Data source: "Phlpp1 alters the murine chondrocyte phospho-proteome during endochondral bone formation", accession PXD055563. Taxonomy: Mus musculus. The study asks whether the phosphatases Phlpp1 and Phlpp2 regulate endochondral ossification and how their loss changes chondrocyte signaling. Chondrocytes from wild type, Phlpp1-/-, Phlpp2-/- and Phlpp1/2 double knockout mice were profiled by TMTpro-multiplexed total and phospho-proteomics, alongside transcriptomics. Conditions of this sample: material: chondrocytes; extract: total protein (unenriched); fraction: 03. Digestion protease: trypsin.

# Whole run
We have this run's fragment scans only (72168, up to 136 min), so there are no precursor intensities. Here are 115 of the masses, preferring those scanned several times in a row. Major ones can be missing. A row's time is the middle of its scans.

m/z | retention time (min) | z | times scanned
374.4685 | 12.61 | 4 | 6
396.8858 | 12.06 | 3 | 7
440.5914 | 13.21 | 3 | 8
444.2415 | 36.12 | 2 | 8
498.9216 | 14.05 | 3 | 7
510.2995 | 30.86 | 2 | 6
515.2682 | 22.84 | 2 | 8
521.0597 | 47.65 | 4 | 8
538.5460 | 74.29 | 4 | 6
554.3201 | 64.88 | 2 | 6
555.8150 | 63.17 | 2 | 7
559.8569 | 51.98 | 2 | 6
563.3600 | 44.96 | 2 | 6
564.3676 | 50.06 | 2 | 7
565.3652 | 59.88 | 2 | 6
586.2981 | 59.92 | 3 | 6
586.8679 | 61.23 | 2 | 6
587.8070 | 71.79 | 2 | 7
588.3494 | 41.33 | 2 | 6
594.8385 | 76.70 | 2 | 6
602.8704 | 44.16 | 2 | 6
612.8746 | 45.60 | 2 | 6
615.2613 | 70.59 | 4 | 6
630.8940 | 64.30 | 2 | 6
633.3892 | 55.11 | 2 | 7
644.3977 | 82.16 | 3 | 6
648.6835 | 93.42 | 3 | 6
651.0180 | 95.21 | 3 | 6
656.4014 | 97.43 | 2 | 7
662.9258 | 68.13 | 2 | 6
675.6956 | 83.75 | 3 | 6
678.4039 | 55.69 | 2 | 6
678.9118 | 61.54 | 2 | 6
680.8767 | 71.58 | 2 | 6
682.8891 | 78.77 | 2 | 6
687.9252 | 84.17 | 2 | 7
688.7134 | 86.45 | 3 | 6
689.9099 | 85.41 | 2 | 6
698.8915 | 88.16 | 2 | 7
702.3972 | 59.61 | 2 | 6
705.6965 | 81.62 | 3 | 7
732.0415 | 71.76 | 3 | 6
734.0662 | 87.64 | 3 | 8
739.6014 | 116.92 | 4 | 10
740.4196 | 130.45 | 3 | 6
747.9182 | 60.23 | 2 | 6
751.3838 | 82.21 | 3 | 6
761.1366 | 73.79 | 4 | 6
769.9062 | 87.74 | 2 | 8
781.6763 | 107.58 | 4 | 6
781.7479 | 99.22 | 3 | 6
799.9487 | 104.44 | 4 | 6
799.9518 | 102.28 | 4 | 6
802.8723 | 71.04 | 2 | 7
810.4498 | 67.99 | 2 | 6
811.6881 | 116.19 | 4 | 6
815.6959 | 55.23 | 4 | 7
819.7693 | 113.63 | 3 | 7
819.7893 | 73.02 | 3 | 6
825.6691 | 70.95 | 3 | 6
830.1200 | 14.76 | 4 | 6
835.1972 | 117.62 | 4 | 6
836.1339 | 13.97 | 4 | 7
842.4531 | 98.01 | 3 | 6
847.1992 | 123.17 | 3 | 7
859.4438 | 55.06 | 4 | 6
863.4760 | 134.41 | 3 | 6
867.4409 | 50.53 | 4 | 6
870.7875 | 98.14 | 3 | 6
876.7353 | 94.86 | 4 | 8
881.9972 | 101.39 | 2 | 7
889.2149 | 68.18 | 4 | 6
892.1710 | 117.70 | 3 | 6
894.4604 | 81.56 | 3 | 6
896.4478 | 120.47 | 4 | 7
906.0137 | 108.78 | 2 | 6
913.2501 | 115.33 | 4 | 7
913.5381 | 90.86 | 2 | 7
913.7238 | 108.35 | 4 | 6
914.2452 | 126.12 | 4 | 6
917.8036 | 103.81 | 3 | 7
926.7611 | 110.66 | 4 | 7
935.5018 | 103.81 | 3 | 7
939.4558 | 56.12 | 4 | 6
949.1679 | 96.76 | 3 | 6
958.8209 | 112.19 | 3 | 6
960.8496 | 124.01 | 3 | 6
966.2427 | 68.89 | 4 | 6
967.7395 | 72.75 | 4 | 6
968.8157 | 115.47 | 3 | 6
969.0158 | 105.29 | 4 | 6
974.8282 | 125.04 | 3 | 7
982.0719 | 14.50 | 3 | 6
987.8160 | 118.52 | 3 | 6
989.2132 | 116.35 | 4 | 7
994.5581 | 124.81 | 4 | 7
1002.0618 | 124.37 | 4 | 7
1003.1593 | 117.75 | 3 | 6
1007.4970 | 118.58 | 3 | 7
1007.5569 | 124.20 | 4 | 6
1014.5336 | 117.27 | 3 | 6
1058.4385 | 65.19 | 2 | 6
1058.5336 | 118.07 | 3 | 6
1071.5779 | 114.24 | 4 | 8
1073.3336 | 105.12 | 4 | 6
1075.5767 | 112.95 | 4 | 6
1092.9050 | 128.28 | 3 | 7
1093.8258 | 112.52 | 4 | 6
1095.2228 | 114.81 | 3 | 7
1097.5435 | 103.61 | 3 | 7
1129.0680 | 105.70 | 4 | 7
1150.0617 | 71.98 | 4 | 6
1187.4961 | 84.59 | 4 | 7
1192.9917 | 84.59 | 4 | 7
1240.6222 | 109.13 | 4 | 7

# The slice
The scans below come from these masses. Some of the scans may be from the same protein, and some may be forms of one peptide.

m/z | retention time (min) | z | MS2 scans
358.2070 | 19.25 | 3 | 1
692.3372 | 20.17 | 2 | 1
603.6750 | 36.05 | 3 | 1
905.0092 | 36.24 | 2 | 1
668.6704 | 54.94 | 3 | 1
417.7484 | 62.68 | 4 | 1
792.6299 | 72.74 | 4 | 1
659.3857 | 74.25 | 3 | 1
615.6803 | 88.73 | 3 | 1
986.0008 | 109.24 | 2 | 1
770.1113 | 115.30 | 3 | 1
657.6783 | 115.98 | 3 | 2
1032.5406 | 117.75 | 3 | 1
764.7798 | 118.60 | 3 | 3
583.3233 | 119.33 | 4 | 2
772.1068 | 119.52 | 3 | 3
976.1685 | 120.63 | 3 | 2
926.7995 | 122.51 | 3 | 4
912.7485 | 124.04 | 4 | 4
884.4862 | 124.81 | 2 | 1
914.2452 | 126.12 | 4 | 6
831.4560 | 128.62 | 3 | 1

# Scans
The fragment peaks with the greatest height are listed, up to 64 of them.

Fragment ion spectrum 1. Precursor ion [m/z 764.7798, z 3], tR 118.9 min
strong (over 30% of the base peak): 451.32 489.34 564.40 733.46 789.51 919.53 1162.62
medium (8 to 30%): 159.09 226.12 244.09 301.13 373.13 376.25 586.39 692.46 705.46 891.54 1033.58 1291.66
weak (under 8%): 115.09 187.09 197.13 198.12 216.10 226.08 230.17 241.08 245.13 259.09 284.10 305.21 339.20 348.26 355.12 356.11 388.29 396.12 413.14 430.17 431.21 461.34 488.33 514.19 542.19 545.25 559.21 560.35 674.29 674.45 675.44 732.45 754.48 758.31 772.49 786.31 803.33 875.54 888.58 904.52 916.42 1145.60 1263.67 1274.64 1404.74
Best candidate: (tmtpro)-ALPFWNEEIVPQIK(tmtpro) - 99%
From: Phosphoglycerate mutase 1 (Pgam1, Q9DBJ1)
Fragment annotation: 159.09 W immonium; 197.13 int(VP); 198.12 int(PQ-28); 216.10 int(NE-28); 226.08 int(NE-18); 226.12 int(PQ); 241.08 int(EE-18); 244.09 int(NE); 245.13 int(PF); 259.09 int(EE); 301.13 int(WN); 305.21 cleaved tag; 339.20 int(PQI); 348.26 a1; 355.12 int(NEE-18); 373.13 int(NEE); 376.25 b1; 430.17 int(WNE); 431.21 int(PFW); 451.32 y1; 461.34 a2; 489.34 b2; 545.25 int(PFWN); 559.21 int(WNEE); 564.40 y2; 586.39 b3; 674.29 int(PFWNE); 674.45 y3-18; 675.44 y3-17; 692.46 y3; 705.46 a4; 733.46 b4; 772.49 y4-17; 789.51 y4; 803.33 int(PFWNEE); 888.58 y5; 891.54 a5; 919.53 b5; 1033.58 b6; 1145.60 b7-17; 1162.62 b7; 1263.67 a8; 1274.64 b8-17; 1291.66 b8; 1404.74 b9

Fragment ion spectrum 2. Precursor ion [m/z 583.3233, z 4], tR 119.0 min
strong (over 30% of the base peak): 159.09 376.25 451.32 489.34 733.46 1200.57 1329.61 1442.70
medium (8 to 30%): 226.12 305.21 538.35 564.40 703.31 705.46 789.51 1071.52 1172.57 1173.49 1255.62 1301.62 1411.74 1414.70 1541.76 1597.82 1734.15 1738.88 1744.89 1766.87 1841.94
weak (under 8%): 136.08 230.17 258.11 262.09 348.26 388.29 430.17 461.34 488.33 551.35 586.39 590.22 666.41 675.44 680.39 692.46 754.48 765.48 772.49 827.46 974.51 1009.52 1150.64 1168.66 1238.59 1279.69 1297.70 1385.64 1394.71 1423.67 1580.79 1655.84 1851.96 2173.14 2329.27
Compared with scan 1, this peptide measures about 37.95 Da heavier. The peaks in common include that scan's b1, b2, b3, b4, y1, y2, y3 and y4. Moved by the same mass: scan 1's b7 to 1200.57, b8 to 1329.61, b9 to 1442.70.
Best candidate: (tmtpro)-ALPFWNEEIVPQIK(tmtpro) + a calcium ion in place of two protons (+37.947 Da) (site open) - 90%
From: Phosphoglycerate mutase 1 (Pgam1, Q9DBJ1)
Fragment annotation: 159.09 W immonium; 226.12 int(PQ); 305.21 cleaved tag; 348.26 a1; 376.25 b1; 451.32 y1; 461.34 a2; 489.34 b2; 564.40 y2; 586.39 b3; 675.44 y3-17; 692.46 y3; 705.46 a4; 733.46 b4; 772.49 y4-17; 789.51 y4; 1172.57 a7; 1200.57 b7; 1279.69 y8-18; 1297.70 y8; 1301.62 a8; 1329.61 b8; 1394.71 y9-17; 1411.74 y9; 1414.70 a9; 1442.70 b9; 1541.76 b10; 1580.79 y10-17; 1597.82 y10; 1738.88 a12; 1744.89 y11; 1766.87 b12; 1841.94 y12

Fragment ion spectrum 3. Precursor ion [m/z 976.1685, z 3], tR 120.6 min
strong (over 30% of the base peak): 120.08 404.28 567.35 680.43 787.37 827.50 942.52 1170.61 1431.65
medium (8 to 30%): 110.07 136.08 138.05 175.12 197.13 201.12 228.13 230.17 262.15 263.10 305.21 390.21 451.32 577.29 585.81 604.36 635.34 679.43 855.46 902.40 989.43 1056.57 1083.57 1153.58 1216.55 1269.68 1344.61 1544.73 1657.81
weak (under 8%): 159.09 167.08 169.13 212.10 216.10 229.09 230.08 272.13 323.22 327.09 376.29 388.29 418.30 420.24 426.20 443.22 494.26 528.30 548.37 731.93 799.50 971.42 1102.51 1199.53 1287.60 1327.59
Best candidate: (tmtpro)-VYLFDNNVILSGANLSDSYFTNR - 99%
From: CDP-diacylglycerol--glycerol-3-phosphate 3-phosphatidyltransferase, mitochondrial (Pgs1, Q8BHF7)
Fragment annotation: 120.08 F immonium; 136.08 Y immonium; 175.12 y1; 201.12 int(LS); 216.10 int(TN); 228.13 int(NL); 229.09 int(NN); 230.08 int(DN); 263.10 int(FD); 272.13 y2-17; 305.21 cleaved tag; 376.29 a1; 390.21 y3; 404.28 b1; 567.35 b2; 680.43 b3; 787.37 y6; 799.50 a4; 827.50 b4; 902.40 y7; 942.52 b5; 971.42 y8-18; 989.43 y8; 1056.57 b6; 1102.51 y9; 1153.58 b7-17; 1170.61 b7; 1199.53 y10-17; 1216.55 y10; 1269.68 b8; 1287.60 y11; 1327.59 y12-17; 1344.61 y12; 1431.65 y13; 1544.73 y14; 1657.81 y15

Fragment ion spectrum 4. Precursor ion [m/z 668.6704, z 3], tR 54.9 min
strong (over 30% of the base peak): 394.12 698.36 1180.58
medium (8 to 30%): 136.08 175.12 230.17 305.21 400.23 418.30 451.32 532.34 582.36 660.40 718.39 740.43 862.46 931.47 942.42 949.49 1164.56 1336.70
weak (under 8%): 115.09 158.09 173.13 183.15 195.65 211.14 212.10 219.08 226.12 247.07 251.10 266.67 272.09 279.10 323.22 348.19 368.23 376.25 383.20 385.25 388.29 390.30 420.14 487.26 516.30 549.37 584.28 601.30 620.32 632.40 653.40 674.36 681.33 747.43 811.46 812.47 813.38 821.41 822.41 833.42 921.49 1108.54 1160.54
Best candidate: (tmtpro)-LNQSDSIEDPNSPAGR - 99%
From: Protein Hook homolog 3 (Hook3, Q8BUK6)
Fragment annotation: 158.09 y1-17; 175.12 y1; 226.12 int(PAG); 305.21 cleaved tag; 383.20 y4-17; 390.30 a1; 400.23 y4; 418.30 b1; 487.26 y5; 532.34 b2; 584.28 y6-17; 601.30 y6; 632.40 a3; 660.40 b3; 681.33 y7-17; 698.36 y7; 747.43 b4; 813.38 y8; 862.46 b5; 921.49 a6; 931.47 b6-18; 942.42 y9; 949.49 b6
Likely co-fragmented peptide: (tmtpro)-AEDTTMPIR (2+, m/z 669.36): 385.25 y3; 516.30 y4; 620.32 b3; 718.39 y6; 822.41 b5; 833.42 y7

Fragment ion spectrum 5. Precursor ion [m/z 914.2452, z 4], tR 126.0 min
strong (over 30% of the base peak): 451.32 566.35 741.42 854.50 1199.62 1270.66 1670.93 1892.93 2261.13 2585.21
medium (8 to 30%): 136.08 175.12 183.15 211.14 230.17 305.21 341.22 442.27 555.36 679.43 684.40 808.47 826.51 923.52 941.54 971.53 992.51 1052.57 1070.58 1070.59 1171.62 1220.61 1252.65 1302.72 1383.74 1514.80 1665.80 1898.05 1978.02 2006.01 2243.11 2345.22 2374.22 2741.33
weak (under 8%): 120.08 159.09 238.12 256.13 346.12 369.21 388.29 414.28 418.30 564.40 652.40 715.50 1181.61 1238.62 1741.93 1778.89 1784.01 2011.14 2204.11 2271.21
Best candidate: (tmtpro)-HLEGLSEEAIMELNLPTGIPIVYELDK(tmtpro) + a sodium ion in place of a proton (+21.982 Da) (site open) - 90%
From: Phosphoglycerate mutase 1 (Pgam1, Q9DBJ1)
Fragment annotation: 136.08 Y immonium; 183.15 int(LP-28); 211.14 int(LP); 238.12 int(PTG-18); 256.13 int(PTG); 305.21 cleaved tag; 341.22 int(LNL); 346.12 int(SEE); 369.21 int(LPTG); 414.28 a1; 442.27 b1; 451.32 y1; 555.36 b2; 566.35 y2; 679.43 y3; 684.40 b3; 741.42 b4; 808.47 y4; 826.51 a5; 854.50 b5; 923.52 b6-18; 941.54 b6; 971.53 y5; 1052.57 b7-18; 1070.58 b7; 1171.62 a8; 1181.61 b8-18; 1199.62 b8; 1252.65 b9-18; 1270.66 b9; 1383.74 b10; 1665.80 b12; 1778.89 b13; 1892.93 b14; 1978.02 a15; 2006.01 b15; 2204.11 b17; 2243.11 b18-18; 2261.13 b18; 2271.21 y17; 2374.22 b19

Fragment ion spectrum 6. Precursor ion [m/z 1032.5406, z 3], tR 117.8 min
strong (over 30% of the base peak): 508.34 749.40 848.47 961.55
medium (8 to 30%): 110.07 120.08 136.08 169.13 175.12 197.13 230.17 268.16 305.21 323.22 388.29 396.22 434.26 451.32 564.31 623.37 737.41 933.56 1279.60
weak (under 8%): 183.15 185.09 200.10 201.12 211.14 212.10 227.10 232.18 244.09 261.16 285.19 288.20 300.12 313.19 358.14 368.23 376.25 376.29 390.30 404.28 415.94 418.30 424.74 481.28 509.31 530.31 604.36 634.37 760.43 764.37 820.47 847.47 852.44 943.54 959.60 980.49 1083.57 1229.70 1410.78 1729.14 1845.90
Best candidate: (tmtpro)-ESLDVIPVAQLLSM(ox)PSDQDNN(deam)GK(tmtpro) - 85%; or (tmtpro)-ESLDVIP(ox)VAQLLSMPSDQDNN(deam)GK(tmtpro) - 15%
From: Osteopontin (Spp1, P10923)
Fragment annotation (first sequence): 169.13 int(PV-28); 183.15 int(IP-28); 185.09 int(PS); 197.13 int(PV); 200.10 int(AQ); 201.12 int(SL); 211.14 int(IP); 244.09 int(DQ); 268.16 int(PVA); 300.12 int(PSD); 305.21 cleaved tag; 313.19 int(AQL); 396.22 int(PVAQ); 434.26 b1; 451.32 y1; 508.34 y2; 509.31 int(PVAQL); 623.37 y3; 634.37 b3; 737.41 y4; 749.40 b4; 820.47 a5; 848.47 b5; 852.44 y5; 933.56 a6; 943.54 b6-18; 961.55 b6; 980.49 y6; 1279.60 y9

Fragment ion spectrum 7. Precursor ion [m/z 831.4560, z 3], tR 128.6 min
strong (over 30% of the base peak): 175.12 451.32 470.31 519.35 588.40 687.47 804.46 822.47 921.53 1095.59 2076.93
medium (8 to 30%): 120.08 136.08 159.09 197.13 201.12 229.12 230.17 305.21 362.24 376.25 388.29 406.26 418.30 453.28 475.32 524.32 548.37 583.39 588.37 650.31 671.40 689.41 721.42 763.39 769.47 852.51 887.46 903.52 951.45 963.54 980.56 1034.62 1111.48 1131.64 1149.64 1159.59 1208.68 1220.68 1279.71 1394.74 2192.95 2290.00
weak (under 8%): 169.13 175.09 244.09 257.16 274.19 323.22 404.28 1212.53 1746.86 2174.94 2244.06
Best candidate: (tmtpro)-TLW(ox)TVLDAIDQM(ox)WLPVVR - 90%
From: Phosphoglycerate mutase 1 (Pgam1, Q9DBJ1)
Fragment annotation: 159.09 W immonium; 169.13 int(PV-28); 175.12 y1; 197.13 int(PV); 201.12 int(TV); 229.12 int(LD); 244.09 int(DQ); 257.16 y2-17; 274.19 y2; 305.21 cleaved tag; 406.26 b1; 453.28 y4-17; 470.31 y4; 519.35 b2; 583.39 y5; 721.42 b3; 769.47 y6; 804.46 b4-18; 822.47 b4; 852.51 y7-64; 903.52 b5-18; 921.53 b5; 980.56 y8-64; 1034.62 b6; 1095.59 y9-64; 1131.64 b7-18; 1149.64 b7; 1159.59 y9; 1208.68 y10-64; 1220.68 b8; 1279.71 y11-64; 1394.74 y12-64

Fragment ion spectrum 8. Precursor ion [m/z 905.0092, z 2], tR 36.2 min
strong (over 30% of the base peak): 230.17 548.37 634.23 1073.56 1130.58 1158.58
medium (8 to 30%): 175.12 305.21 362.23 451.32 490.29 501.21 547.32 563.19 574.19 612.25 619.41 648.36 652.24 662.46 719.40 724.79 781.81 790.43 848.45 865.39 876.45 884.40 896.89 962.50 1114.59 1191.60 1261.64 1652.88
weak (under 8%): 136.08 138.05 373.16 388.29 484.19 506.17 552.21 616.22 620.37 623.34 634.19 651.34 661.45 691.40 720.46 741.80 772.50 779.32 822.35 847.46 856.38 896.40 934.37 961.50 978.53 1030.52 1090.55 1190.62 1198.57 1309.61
Best candidate: (tmtpro)-GQGTAAGNQTAPK(tmtpro) - 99%
From: FK506-binding protein 15 (Fkbp15, Q6P9Q6)
Fragment annotation: 305.21 cleaved tag; 362.23 b1; 451.32 y1; 490.29 b2; 547.32 b3; 548.37 y2; 619.41 y3; 620.37 a4; 623.34 y10-17^2; 648.36 b4; 691.40 a5; 719.40 b5; 720.46 y4; 790.43 b6; 847.46 b7; 961.50 b8; 1261.64 b11

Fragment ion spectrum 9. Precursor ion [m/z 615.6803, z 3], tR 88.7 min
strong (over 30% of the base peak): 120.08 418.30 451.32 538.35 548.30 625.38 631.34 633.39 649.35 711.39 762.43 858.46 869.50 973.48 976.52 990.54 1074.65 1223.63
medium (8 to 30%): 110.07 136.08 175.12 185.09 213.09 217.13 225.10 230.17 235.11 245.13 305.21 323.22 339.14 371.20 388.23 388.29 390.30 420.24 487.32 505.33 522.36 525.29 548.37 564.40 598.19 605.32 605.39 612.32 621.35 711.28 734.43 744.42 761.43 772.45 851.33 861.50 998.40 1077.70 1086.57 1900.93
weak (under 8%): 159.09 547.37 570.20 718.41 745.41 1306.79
Best candidate: (tmtpro)-DQTIVDPFSSK(tmtpro) - 99%
From: Structural maintenance of chromosomes protein 3 (Smc3, Q9CW03)
Fragment annotation: 120.08 F immonium; 185.09 int(DP-28); 213.09 int(DP); 217.13 int(PF-28); 235.11 int(FS); 245.13 int(PF); 305.21 cleaved tag; 420.24 b1; 451.32 y1; 538.35 y2; 548.30 b2; 621.35 a3; 625.38 y3; 631.34 b3-18; 649.35 b3; 734.43 a4; 744.42 b4-18; 745.41 b4-17; 762.43 b4; 772.45 y4; 861.50 b5; 869.50 y5; 976.52 b6
Likely co-fragmented peptide: (tmtpro)-LSQELDFVSHNVR (3+, m/z 616.67): 175.12 y1; 388.23 y3; 505.33 b2; 525.29 y4; 612.32 y5; 633.39 b3; 711.39 y6; 858.46 y7; 973.48 y8; 990.54 b6; 1086.57 y9

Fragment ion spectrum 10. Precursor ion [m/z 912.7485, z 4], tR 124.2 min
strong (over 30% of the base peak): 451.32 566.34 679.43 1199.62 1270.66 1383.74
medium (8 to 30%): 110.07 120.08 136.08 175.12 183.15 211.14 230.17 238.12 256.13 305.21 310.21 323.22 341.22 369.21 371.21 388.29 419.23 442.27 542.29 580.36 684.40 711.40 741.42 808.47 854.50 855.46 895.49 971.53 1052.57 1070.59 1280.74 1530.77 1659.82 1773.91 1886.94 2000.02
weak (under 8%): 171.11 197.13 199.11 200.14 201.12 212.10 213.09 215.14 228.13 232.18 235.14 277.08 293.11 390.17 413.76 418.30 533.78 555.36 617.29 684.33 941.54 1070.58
Compared with scan 5, the neutral mass is about 5.99 Da lighter. The peaks in common include that scan's b8, b9, b10, y1, y2, y3, y4 and y5. Moved by the same mass: that scan's b12 to 1659.82, b14 to 1886.94, b15 to 2000.02.
Best candidate: (tmtpro)-HLEGLSEEAIM(ox)ELNLPTGIPIVYELDK(tmtpro) - 99%
From: Phosphoglycerate mutase 1 (Pgam1, Q9DBJ1)
Fragment annotation: 110.07 H immonium; 136.08 Y immonium; 171.11 int(GL); 183.15 int(LP-28); 199.11 int(PT); 200.14 int(LN-28); 201.12 int(LS); 211.14 int(LP); 228.13 int(LN); 238.12 int(PTG-18); 256.13 int(PTG); 277.08 int(M(ox)E); 293.11 int(YE); 305.21 cleaved tag; 310.21 int(PIV); 341.22 int(LNL); 369.21 int(LPTG); 371.21 b4^2; 390.17 int(IM(ox)E); 442.27 b1; 451.32 y1; 555.36 b2; 566.34 y2; 679.43 y3; 684.40 b3; 741.42 b4; 808.47 y4; 854.50 b5; 941.54 b6; 971.53 y5; 1052.57 b7-18; 1070.58 b7; 1199.62 b8; 1270.66 b9; 1280.74 y8; 1383.74 b10; 1530.77 b11; 1659.82 b12; 1886.94 b14; 2000.02 b15

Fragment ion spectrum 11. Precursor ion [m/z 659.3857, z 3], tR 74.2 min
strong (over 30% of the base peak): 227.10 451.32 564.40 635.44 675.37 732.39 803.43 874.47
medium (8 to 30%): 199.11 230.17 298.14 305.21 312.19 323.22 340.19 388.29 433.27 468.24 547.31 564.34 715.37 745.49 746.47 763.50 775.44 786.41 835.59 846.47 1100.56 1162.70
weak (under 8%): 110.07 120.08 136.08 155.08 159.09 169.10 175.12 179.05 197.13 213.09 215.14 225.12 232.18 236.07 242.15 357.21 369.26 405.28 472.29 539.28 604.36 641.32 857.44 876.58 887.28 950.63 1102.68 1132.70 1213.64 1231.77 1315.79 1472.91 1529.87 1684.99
Best candidate: (tmtpro)-QNQGAAPEIQALK(tmtpro) - 99%
From: Protein Hook homolog 3 (Hook3, Q8BUK6)
Fragment annotation: 169.10 int(AP); 199.11 int(PE-28); 227.10 int(PE); 242.15 int(IQ); 298.14 int(APE); 305.21 cleaved tag; 340.19 int(PEI); 405.28 a1; 433.27 b1; 451.32 y1; 468.24 int(PEIQ); 539.28 int(PEIQA); 547.31 b2; 564.40 y2; 635.44 y3; 675.37 b3; 715.37 b4-17; 732.39 b4; 745.49 y4-18; 746.47 y4-17; 763.50 y4; 775.44 a5; 786.41 b5-17; 803.43 b5; 846.47 a6; 857.44 b6-17; 874.47 b6; 876.58 y5; 1100.56 b8; 1102.68 y7; 1213.64 b9
Likely co-fragmented peptide: (tmtpro)-K(tmtpro)VNPDLQVEVK(tmtpro)PSIR (4+, m/z 659.41): 175.12 y1; 472.29 y4; 950.63 b3; 1132.70 y7; 1162.70 b5; 1231.77 y8; 1472.91 y10; 1684.99 y12

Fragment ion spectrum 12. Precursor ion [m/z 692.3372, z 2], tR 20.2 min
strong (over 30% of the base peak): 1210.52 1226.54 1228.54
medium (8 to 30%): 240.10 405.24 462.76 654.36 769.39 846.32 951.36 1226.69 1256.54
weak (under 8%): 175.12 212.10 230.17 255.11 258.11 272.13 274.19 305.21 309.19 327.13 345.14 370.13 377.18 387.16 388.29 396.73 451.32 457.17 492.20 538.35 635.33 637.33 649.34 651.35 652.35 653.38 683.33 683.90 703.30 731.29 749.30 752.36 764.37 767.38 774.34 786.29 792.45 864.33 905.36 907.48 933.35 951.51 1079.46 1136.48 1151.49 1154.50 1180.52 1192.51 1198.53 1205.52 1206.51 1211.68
Best candidate: (ac)-SQSDDRDSK(tmtpro) - 99%
From: a variant or close relative of Cyclin-dependent kinase 11B (Cdk11b, P24788)
Fragment annotation: 240.10 b2-18; 258.11 b2; 305.21 cleaved tag; 327.13 b3-18; 345.14 b3; 396.73 y4-17^2; 405.24 y4^2; 451.32 y1; 462.76 y5^2; 538.35 y2; 653.38 y3; 683.33 precursor-18^2; 703.30 a6; 731.29 b6; 792.45 y4-17; 846.32 b7; 905.36 a8; 907.48 y5-17; 933.35 b8

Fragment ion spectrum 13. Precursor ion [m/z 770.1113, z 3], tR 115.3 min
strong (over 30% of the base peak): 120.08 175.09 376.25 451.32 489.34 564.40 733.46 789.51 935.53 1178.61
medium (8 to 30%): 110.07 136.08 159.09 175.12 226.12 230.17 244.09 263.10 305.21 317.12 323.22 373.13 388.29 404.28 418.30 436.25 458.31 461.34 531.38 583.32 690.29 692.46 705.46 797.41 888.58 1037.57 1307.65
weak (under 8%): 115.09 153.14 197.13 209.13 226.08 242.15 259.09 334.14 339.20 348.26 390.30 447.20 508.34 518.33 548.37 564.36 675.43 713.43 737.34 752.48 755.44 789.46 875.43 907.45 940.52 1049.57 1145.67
Against scan 1, this peptide measures about 15.99 Da heavier. The peaks in common include scan 1's b1, b2, b4, y1, y2, y3, y4 and y5. Shifted by that mass: scan 1's b5 to 935.53, b6 to 1049.57, b7 to 1178.61, b8 to 1307.65.
Best candidate: (tmtpro)-ALPFW(ox)NEEIVPQIK(tmtpro) - 90%
From: Phosphoglycerate mutase 1 (Pgam1, Q9DBJ1)
Fragment annotation: 120.08 F immonium; 159.09 W immonium; 197.13 int(VP); 226.08 int(NE-18); 226.12 int(PQ); 242.15 int(QI); 244.09 int(NE); 259.09 int(EE); 305.21 cleaved tag; 317.12 int(W(ox)N); 339.20 int(PQI); 348.26 a1; 373.13 int(NEE); 376.25 b1; 447.20 int(PFW(ox)); 451.32 y1; 461.34 a2; 489.34 b2; 564.40 y2; 675.43 y3-17; 690.29 int(PFW(ox)NE); 692.46 y3; 705.46 a4; 733.46 b4; 789.51 y4; 888.58 y5; 935.53 b5; 1049.57 b6; 1178.61 b7; 1307.65 b8

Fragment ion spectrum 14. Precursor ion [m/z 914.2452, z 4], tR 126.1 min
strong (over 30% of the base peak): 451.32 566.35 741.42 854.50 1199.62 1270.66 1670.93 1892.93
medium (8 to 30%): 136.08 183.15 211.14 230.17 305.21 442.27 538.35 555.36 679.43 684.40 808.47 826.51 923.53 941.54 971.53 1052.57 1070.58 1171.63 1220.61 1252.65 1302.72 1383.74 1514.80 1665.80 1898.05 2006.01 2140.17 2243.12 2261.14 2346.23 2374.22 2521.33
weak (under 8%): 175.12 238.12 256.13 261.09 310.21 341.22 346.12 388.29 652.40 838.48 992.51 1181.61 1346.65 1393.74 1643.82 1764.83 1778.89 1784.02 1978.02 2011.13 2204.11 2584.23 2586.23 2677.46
Same neutral mass and time as scan 5, whose b15, b17, b18, b19, y2, y3, y4 and y5 recur. So this is probably the same peptide, although on its own this scan gives no match.
Best candidate: not identified

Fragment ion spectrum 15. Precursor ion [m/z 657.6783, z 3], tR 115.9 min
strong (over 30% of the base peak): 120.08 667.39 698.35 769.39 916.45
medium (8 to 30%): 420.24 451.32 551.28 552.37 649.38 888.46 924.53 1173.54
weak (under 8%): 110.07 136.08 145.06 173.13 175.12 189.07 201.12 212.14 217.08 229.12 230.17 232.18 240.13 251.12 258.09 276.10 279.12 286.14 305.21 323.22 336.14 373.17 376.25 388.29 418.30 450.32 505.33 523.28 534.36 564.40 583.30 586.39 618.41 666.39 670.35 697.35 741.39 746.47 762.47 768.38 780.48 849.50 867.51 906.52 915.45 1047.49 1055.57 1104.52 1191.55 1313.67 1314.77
Best candidate: (tmtpro)-DMFAFMGSLDTK(tmtpro) - 99%
From: BRISC and BRCA1-A complex member 1 (Babam1, Q3UI43)
Fragment annotation: 120.08 F immonium; 145.06 int(GS); 173.13 int(SL-28); 189.07 int(MG); 201.12 int(SL); 217.08 int(DT); 229.12 int(LD); 251.12 int(MF-28); 258.09 int(MGS-18); 276.10 int(MGS); 279.12 int(MF); 305.21 cleaved tag; 336.14 int(FMG); 373.17 int(GSLD); 420.24 b1; 451.32 y1; 523.28 a2; 534.36 y2-18; 551.28 b2; 552.37 y2; 649.38 y3-18; 667.39 y3; 670.35 a3; 698.35 b3; 741.39 a4; 762.47 y4-18; 769.39 b4; 780.48 y4; 849.50 y5-18; 867.51 y5; 888.46 a5; 906.52 y6-18; 916.45 b5; 924.53 y6; 1047.49 b6; 1055.57 y7; 1104.52 b7; 1173.54 b8-18; 1191.55 b8

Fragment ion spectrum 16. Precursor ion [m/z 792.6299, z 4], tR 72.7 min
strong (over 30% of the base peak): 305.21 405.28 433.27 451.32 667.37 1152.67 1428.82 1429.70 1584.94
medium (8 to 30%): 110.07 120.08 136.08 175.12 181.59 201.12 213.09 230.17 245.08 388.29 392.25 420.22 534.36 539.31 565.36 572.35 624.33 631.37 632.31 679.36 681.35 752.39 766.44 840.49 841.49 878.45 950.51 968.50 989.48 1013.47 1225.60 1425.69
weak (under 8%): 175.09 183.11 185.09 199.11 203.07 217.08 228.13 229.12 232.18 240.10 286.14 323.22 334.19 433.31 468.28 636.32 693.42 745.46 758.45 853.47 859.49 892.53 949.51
Best candidate: (tmtpro)-SFQVSDEQYPDATDEDLTSHM(ox)K(tmtpro) - 90%
From: Osteopontin (Spp1, P10923)
Fragment annotation: 110.07 H immonium; 120.08 F immonium; 136.08 Y immonium; 305.21 cleaved tag; 392.25 b1; 433.31 y1-18; 451.32 y1; 534.36 y2-64; 539.31 b2; 632.31 y8-17^2; 667.37 b3; 758.45 y4-64; 766.44 b4; 853.47 b5; 859.49 y5-64; 968.50 b6; 1225.60 b8

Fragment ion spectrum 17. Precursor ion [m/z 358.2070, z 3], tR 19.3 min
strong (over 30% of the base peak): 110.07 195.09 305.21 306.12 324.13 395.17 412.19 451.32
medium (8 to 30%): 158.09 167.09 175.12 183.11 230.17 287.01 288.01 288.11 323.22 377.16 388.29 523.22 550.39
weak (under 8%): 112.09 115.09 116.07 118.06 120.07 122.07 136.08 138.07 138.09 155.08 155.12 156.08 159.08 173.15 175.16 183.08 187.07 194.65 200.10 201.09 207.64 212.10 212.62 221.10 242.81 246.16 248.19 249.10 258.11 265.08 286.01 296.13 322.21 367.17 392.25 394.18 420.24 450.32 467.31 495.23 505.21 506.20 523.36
Best candidate: HGEAQVK(tmtpro) - 98%
From: Phosphoglycerate mutase 1 (Pgam1, Q9DBJ1)
Fragment annotation: 110.07 H immonium; 159.08 int(GE-28); 167.09 a2; 183.08 int(EA-18); 187.07 int(GE); 195.09 b2; 200.10 int(AQ); 201.09 int(EA); 258.11 int(GEA); 296.13 a3; 305.21 cleaved tag; 306.12 b3-18; 324.13 b3; 367.17 a4; 377.16 b4-18; 395.17 b4; 451.32 y1; 495.23 a5; 505.21 b5-18; 506.20 b5-17; 523.22 b5; 550.39 y2

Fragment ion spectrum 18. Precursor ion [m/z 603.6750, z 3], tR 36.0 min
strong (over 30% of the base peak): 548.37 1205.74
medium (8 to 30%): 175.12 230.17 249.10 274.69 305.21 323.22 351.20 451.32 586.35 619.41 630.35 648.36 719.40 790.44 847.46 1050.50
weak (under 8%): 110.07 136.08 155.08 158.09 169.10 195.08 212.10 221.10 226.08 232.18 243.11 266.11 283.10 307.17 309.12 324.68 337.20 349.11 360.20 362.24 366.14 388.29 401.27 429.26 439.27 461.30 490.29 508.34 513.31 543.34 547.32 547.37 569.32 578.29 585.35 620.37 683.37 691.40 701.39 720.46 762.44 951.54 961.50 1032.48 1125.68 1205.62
Same neutral mass as scan 8, in a different charge state and at about the same time. Shared peaks include scan 8's b5, b6, b7, b8, y1, y2, y3 and y4.
Best candidate: (tmtpro)-GQGTAAGNQTAPK(tmtpro) - 99%
From: FK506-binding protein 15 (Fkbp15, Q6P9Q6)
Fragment annotation: 243.11 int(AGN); 274.69 y2^2; 305.21 cleaved tag; 362.24 b1; 451.32 y1; 490.29 b2; 547.32 b3; 548.37 y2; 619.41 y3; 620.37 a4; 630.35 b4-18; 648.36 b4; 691.40 a5; 701.39 b5-18; 719.40 b5; 720.46 y4; 762.44 a6; 790.44 b6; 847.46 b7; 961.50 b8

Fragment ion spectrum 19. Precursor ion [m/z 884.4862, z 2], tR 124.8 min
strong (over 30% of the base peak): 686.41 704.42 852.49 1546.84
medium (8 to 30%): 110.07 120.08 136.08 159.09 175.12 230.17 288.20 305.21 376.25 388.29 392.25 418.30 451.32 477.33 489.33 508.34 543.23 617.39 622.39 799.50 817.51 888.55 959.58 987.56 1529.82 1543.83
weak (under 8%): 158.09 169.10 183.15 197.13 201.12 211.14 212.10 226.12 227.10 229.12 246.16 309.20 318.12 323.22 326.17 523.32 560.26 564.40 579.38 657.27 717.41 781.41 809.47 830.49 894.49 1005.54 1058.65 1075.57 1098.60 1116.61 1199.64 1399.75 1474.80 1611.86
Best candidate: (tmtpro)-SIM(ox)ELMNVLELR - 90%
From: Structural maintenance of chromosomes protein 3 (Smc3, Q9CW03)
Fragment annotation: 158.09 y1-17; 175.12 y1; 288.20 y2; 305.21 cleaved tag; 392.25 b1; 477.33 a2; 717.41 b4-64; 781.41 b4; 830.49 b5-64; 852.49 precursor-64^2; 894.49 b5; 987.56 y8; 1075.57 b7-64; 1098.60 y9-18; 1116.61 y9; 1199.64 y10-64

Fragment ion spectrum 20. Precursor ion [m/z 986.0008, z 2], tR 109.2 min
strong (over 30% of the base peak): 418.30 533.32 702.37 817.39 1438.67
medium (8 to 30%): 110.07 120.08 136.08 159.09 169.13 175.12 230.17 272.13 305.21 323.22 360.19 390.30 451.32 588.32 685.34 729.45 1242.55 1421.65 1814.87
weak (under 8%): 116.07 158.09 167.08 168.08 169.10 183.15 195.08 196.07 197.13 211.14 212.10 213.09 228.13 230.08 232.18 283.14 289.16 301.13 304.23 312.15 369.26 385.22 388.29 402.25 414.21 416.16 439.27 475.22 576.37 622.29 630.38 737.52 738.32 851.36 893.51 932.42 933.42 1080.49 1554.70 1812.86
Best candidate: (tmtpro)-IDPVYFDDNWLNR - 99%
From: Protein Hook homolog 3 (Hook3, Q8BUK6)
Fragment annotation: 120.08 F immonium; 136.08 Y immonium; 158.09 y1-17; 159.09 W immonium; 169.13 int(PV-28); 175.12 y1; 197.13 int(PV); 213.09 int(DP); 228.13 int(LN); 230.08 int(DN); 272.13 y2-17; 289.16 y2; 301.13 int(NW); 305.21 cleaved tag; 312.15 int(DPV); 360.19 int(PVY); 385.22 y3-17; 390.30 a1; 402.25 y3; 414.21 int(NWL); 416.16 int(DNW); 418.30 b1; 475.22 int(DPVY); 533.32 b2; 588.32 y4; 622.29 int(PVYFD); 630.38 b3; 685.34 y5-17; 702.37 y5; 729.45 b4; 817.39 y6; 932.42 y7; 933.42 y7 13C; 1242.55 y9; 1421.65 y11-17; 1438.67 y11

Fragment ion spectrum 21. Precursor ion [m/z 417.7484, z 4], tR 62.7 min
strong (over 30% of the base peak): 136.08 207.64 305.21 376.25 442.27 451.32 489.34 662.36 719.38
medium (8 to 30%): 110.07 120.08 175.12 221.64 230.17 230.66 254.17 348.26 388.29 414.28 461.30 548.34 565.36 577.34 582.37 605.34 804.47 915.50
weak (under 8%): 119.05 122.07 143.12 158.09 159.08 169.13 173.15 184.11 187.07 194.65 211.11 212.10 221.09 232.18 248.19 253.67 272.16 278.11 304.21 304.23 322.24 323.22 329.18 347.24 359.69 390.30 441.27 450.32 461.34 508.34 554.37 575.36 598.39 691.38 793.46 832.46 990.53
Best candidate: (tmtpro)-HYGGLTGLNK(tmtpro) - 99%
From: Phosphoglycerate mutase 1 (Pgam1, Q9DBJ1) (or a close relative)
Fragment annotation: 110.07 H immonium; 136.08 Y immonium; 159.08 int(TG); 221.09 int(YG); 221.64 b1^2; 272.16 int(GLT); 278.11 int(YGG); 305.21 cleaved tag; 329.18 int(GGLT); 414.28 a1; 442.27 b1; 451.32 y1; 548.34 y2-17; 565.36 y2; 577.34 a2; 605.34 b2; 662.36 b3; 691.38 a4; 719.38 b4; 804.47 a5; 832.46 b5; 915.50 b6-18; 990.53 b7

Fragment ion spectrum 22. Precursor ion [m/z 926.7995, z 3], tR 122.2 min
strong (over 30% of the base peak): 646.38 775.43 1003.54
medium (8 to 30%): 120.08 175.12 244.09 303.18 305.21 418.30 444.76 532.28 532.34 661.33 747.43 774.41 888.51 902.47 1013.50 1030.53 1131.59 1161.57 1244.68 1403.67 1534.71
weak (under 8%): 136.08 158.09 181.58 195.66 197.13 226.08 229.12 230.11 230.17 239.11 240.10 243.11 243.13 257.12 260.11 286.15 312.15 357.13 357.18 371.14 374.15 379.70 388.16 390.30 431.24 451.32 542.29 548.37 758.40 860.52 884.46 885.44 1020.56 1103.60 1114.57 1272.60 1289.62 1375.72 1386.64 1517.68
Best candidate: (tmtpro)-INNEIDQLMNQMQQIETQQR - 99%
From: Structural maintenance of chromosomes protein 3 (Smc3, Q9CW03)
Fragment annotation: 158.09 y1-17; 175.12 y1; 226.08 int(NE-18); 229.12 int(ID); 230.11 int(TQ); 243.11 int(NQ); 243.13 int(EI); 244.09 int(NE); 257.12 int(QQ); 260.11 int(QM); 286.15 y2-17; 303.18 y2; 305.21 cleaved tag; 357.18 int(NEI); 374.15 int(MNQ); 388.16 int(QMQ); 390.30 a1; 418.30 b1; 431.24 y3; 532.28 y4; 532.34 b2; 646.38 b3; 661.33 y5; 747.43 a4; 758.40 b4-17; 774.41 y6; 775.43 b4; 860.52 a5; 884.46 y7-18; 885.44 y7-17; 888.51 b5; 902.47 y7; 1003.54 b6; 1013.50 y8-17; 1030.53 y8; 1103.60 a7; 1114.57 b7-17; 1131.59 b7; 1161.57 y9; 1244.68 b8; 1272.60 y10-17; 1289.62 y10; 1375.72 b9; 1386.64 y11-17; 1403.67 y11; 1517.68 y12-17; 1534.71 y12

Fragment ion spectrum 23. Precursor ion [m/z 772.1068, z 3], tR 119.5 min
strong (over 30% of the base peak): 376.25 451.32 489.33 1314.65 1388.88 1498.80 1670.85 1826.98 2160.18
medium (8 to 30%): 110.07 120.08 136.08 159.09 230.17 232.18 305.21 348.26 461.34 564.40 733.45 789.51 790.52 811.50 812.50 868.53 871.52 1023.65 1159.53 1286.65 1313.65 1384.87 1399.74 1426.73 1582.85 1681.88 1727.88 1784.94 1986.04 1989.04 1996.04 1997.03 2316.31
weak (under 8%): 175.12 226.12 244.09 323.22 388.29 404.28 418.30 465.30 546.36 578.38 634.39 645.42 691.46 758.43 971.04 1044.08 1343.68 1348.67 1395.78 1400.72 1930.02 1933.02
Compared with scan 1, this peptide measures about 21.98 Da heavier. Recurring here: that scan's b1, b2, b4, y1, y2 and y4. Shifted by that mass: scan 1's b8 to 1313.65, b9 to 1426.73.
Best candidate: (tmtpro)-ALPFWNEEIVPQIK(tmtpro) with a sodium ion in place of a proton (+21.982 Da) (unlocalised) - 90%
From: Phosphoglycerate mutase 1 (Pgam1, Q9DBJ1)
Fragment annotation: 120.08 F immonium; 159.09 W immonium; 305.21 cleaved tag; 348.26 a1; 376.25 b1; 451.32 y1; 461.34 a2; 489.33 b2; 564.40 y2; 733.45 b4; 789.51 y4; 1313.65 b8; 1395.78 y9; 1426.73 b9

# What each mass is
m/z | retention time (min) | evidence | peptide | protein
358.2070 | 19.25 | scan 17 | HGEAQVK(tmtpro) | Pgam1
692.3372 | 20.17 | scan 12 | (ac)-SQSDDRDSK(tmtpro) | a variant or close relative of Cdk11b
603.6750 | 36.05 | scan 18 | (tmtpro)-GQGTAAGNQTAPK(tmtpro) | Fkbp15
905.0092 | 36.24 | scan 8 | (tmtpro)-GQGTAAGNQTAPK(tmtpro) | Fkbp15
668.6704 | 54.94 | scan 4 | (tmtpro)-LNQSDSIEDPNSPAGR | Hook3
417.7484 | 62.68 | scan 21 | (tmtpro)-HYGGLTGLNK(tmtpro) | Pgam1 (or a close relative)
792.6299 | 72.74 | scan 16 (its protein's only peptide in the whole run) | (tmtpro)-SFQVSDEQYPDATDEDLTSHM(ox)K(tmtpro) | Spp1 (rests on one peptide)
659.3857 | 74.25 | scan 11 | (tmtpro)-QNQGAAPEIQALK(tmtpro) | Hook3
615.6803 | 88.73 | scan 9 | (tmtpro)-DQTIVDPFSSK(tmtpro) | Smc3
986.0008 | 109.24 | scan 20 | (tmtpro)-IDPVYFDDNWLNR | Hook3
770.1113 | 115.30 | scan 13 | (tmtpro)-ALPFW(ox)NEEIVPQIK(tmtpro) | Pgam1
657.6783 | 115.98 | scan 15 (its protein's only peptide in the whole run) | (tmtpro)-DMFAFMGSLDTK(tmtpro) | Babam1 (rests on one peptide)
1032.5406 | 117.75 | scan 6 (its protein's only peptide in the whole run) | (tmtpro)-ESLDVIPVAQLLSM(ox)PSDQDNN(deam)GK(tmtpro) (site uncertain) | Spp1 (rests on one peptide)
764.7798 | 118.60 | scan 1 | (tmtpro)-ALPFWNEEIVPQIK(tmtpro) | Pgam1
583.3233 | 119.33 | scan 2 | (tmtpro)-ALPFWNEEIVPQIK(tmtpro) + a calcium ion in place of two protons (+37.947 Da) (site open) | Pgam1
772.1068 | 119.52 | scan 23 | (tmtpro)-ALPFWNEEIVPQIK(tmtpro) and a sodium ion in place of a proton (+21.982 Da), position not fixed by the fragments | Pgam1
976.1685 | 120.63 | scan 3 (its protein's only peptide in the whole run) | (tmtpro)-VYLFDNNVILSGANLSDSYFTNR | Pgs1 (rests on one peptide)
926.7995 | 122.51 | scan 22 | (tmtpro)-INNEIDQLMNQMQQIETQQR | Smc3
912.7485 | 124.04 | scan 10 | (tmtpro)-HLEGLSEEAIM(ox)ELNLPTGIPIVYELDK(tmtpro) | Pgam1
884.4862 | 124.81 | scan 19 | (tmtpro)-SIM(ox)ELMNVLELR | Smc3
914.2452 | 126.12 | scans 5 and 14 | (tmtpro)-HLEGLSEEAIMELNLPTGIPIVYELDK(tmtpro) with a sodium ion in place of a proton (+21.982 Da) (unlocalised) | Pgam1
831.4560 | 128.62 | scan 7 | (tmtpro)-TLW(ox)TVLDAIDQM(ox)WLPVVR | Pgam1

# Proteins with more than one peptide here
- Scans 1, 2, 5, 7, 10, 13, 17, 21 and 23: 5 peptides of Phosphoglycerate mutase 1 (Pgam1, Q9DBJ1). These scans cover residues 66-83, 91-100, 107-113, 163-176 and 196-222 of its 254 residues. 1 of the peptides could also come from a close relative.
- Scans 4, 11 and 20: 3 peptides of Protein Hook homolog 3 (Hook3, Q8BUK6). These scans cover residues 48-60, 227-242 and 622-634 of its 718 residues.
- Scans 6 and 16: 2 peptides of Osteopontin (Spp1, P10923). These scans cover residues 158-179 and 185-207 of its 294 residues.
- Scans 9, 19 and 22: 3 peptides of Structural maintenance of chromosomes protein 3 (Smc3, Q9CW03). These scans cover residues 16-26, 707-726 and 1013-1024 of its 1217 residues.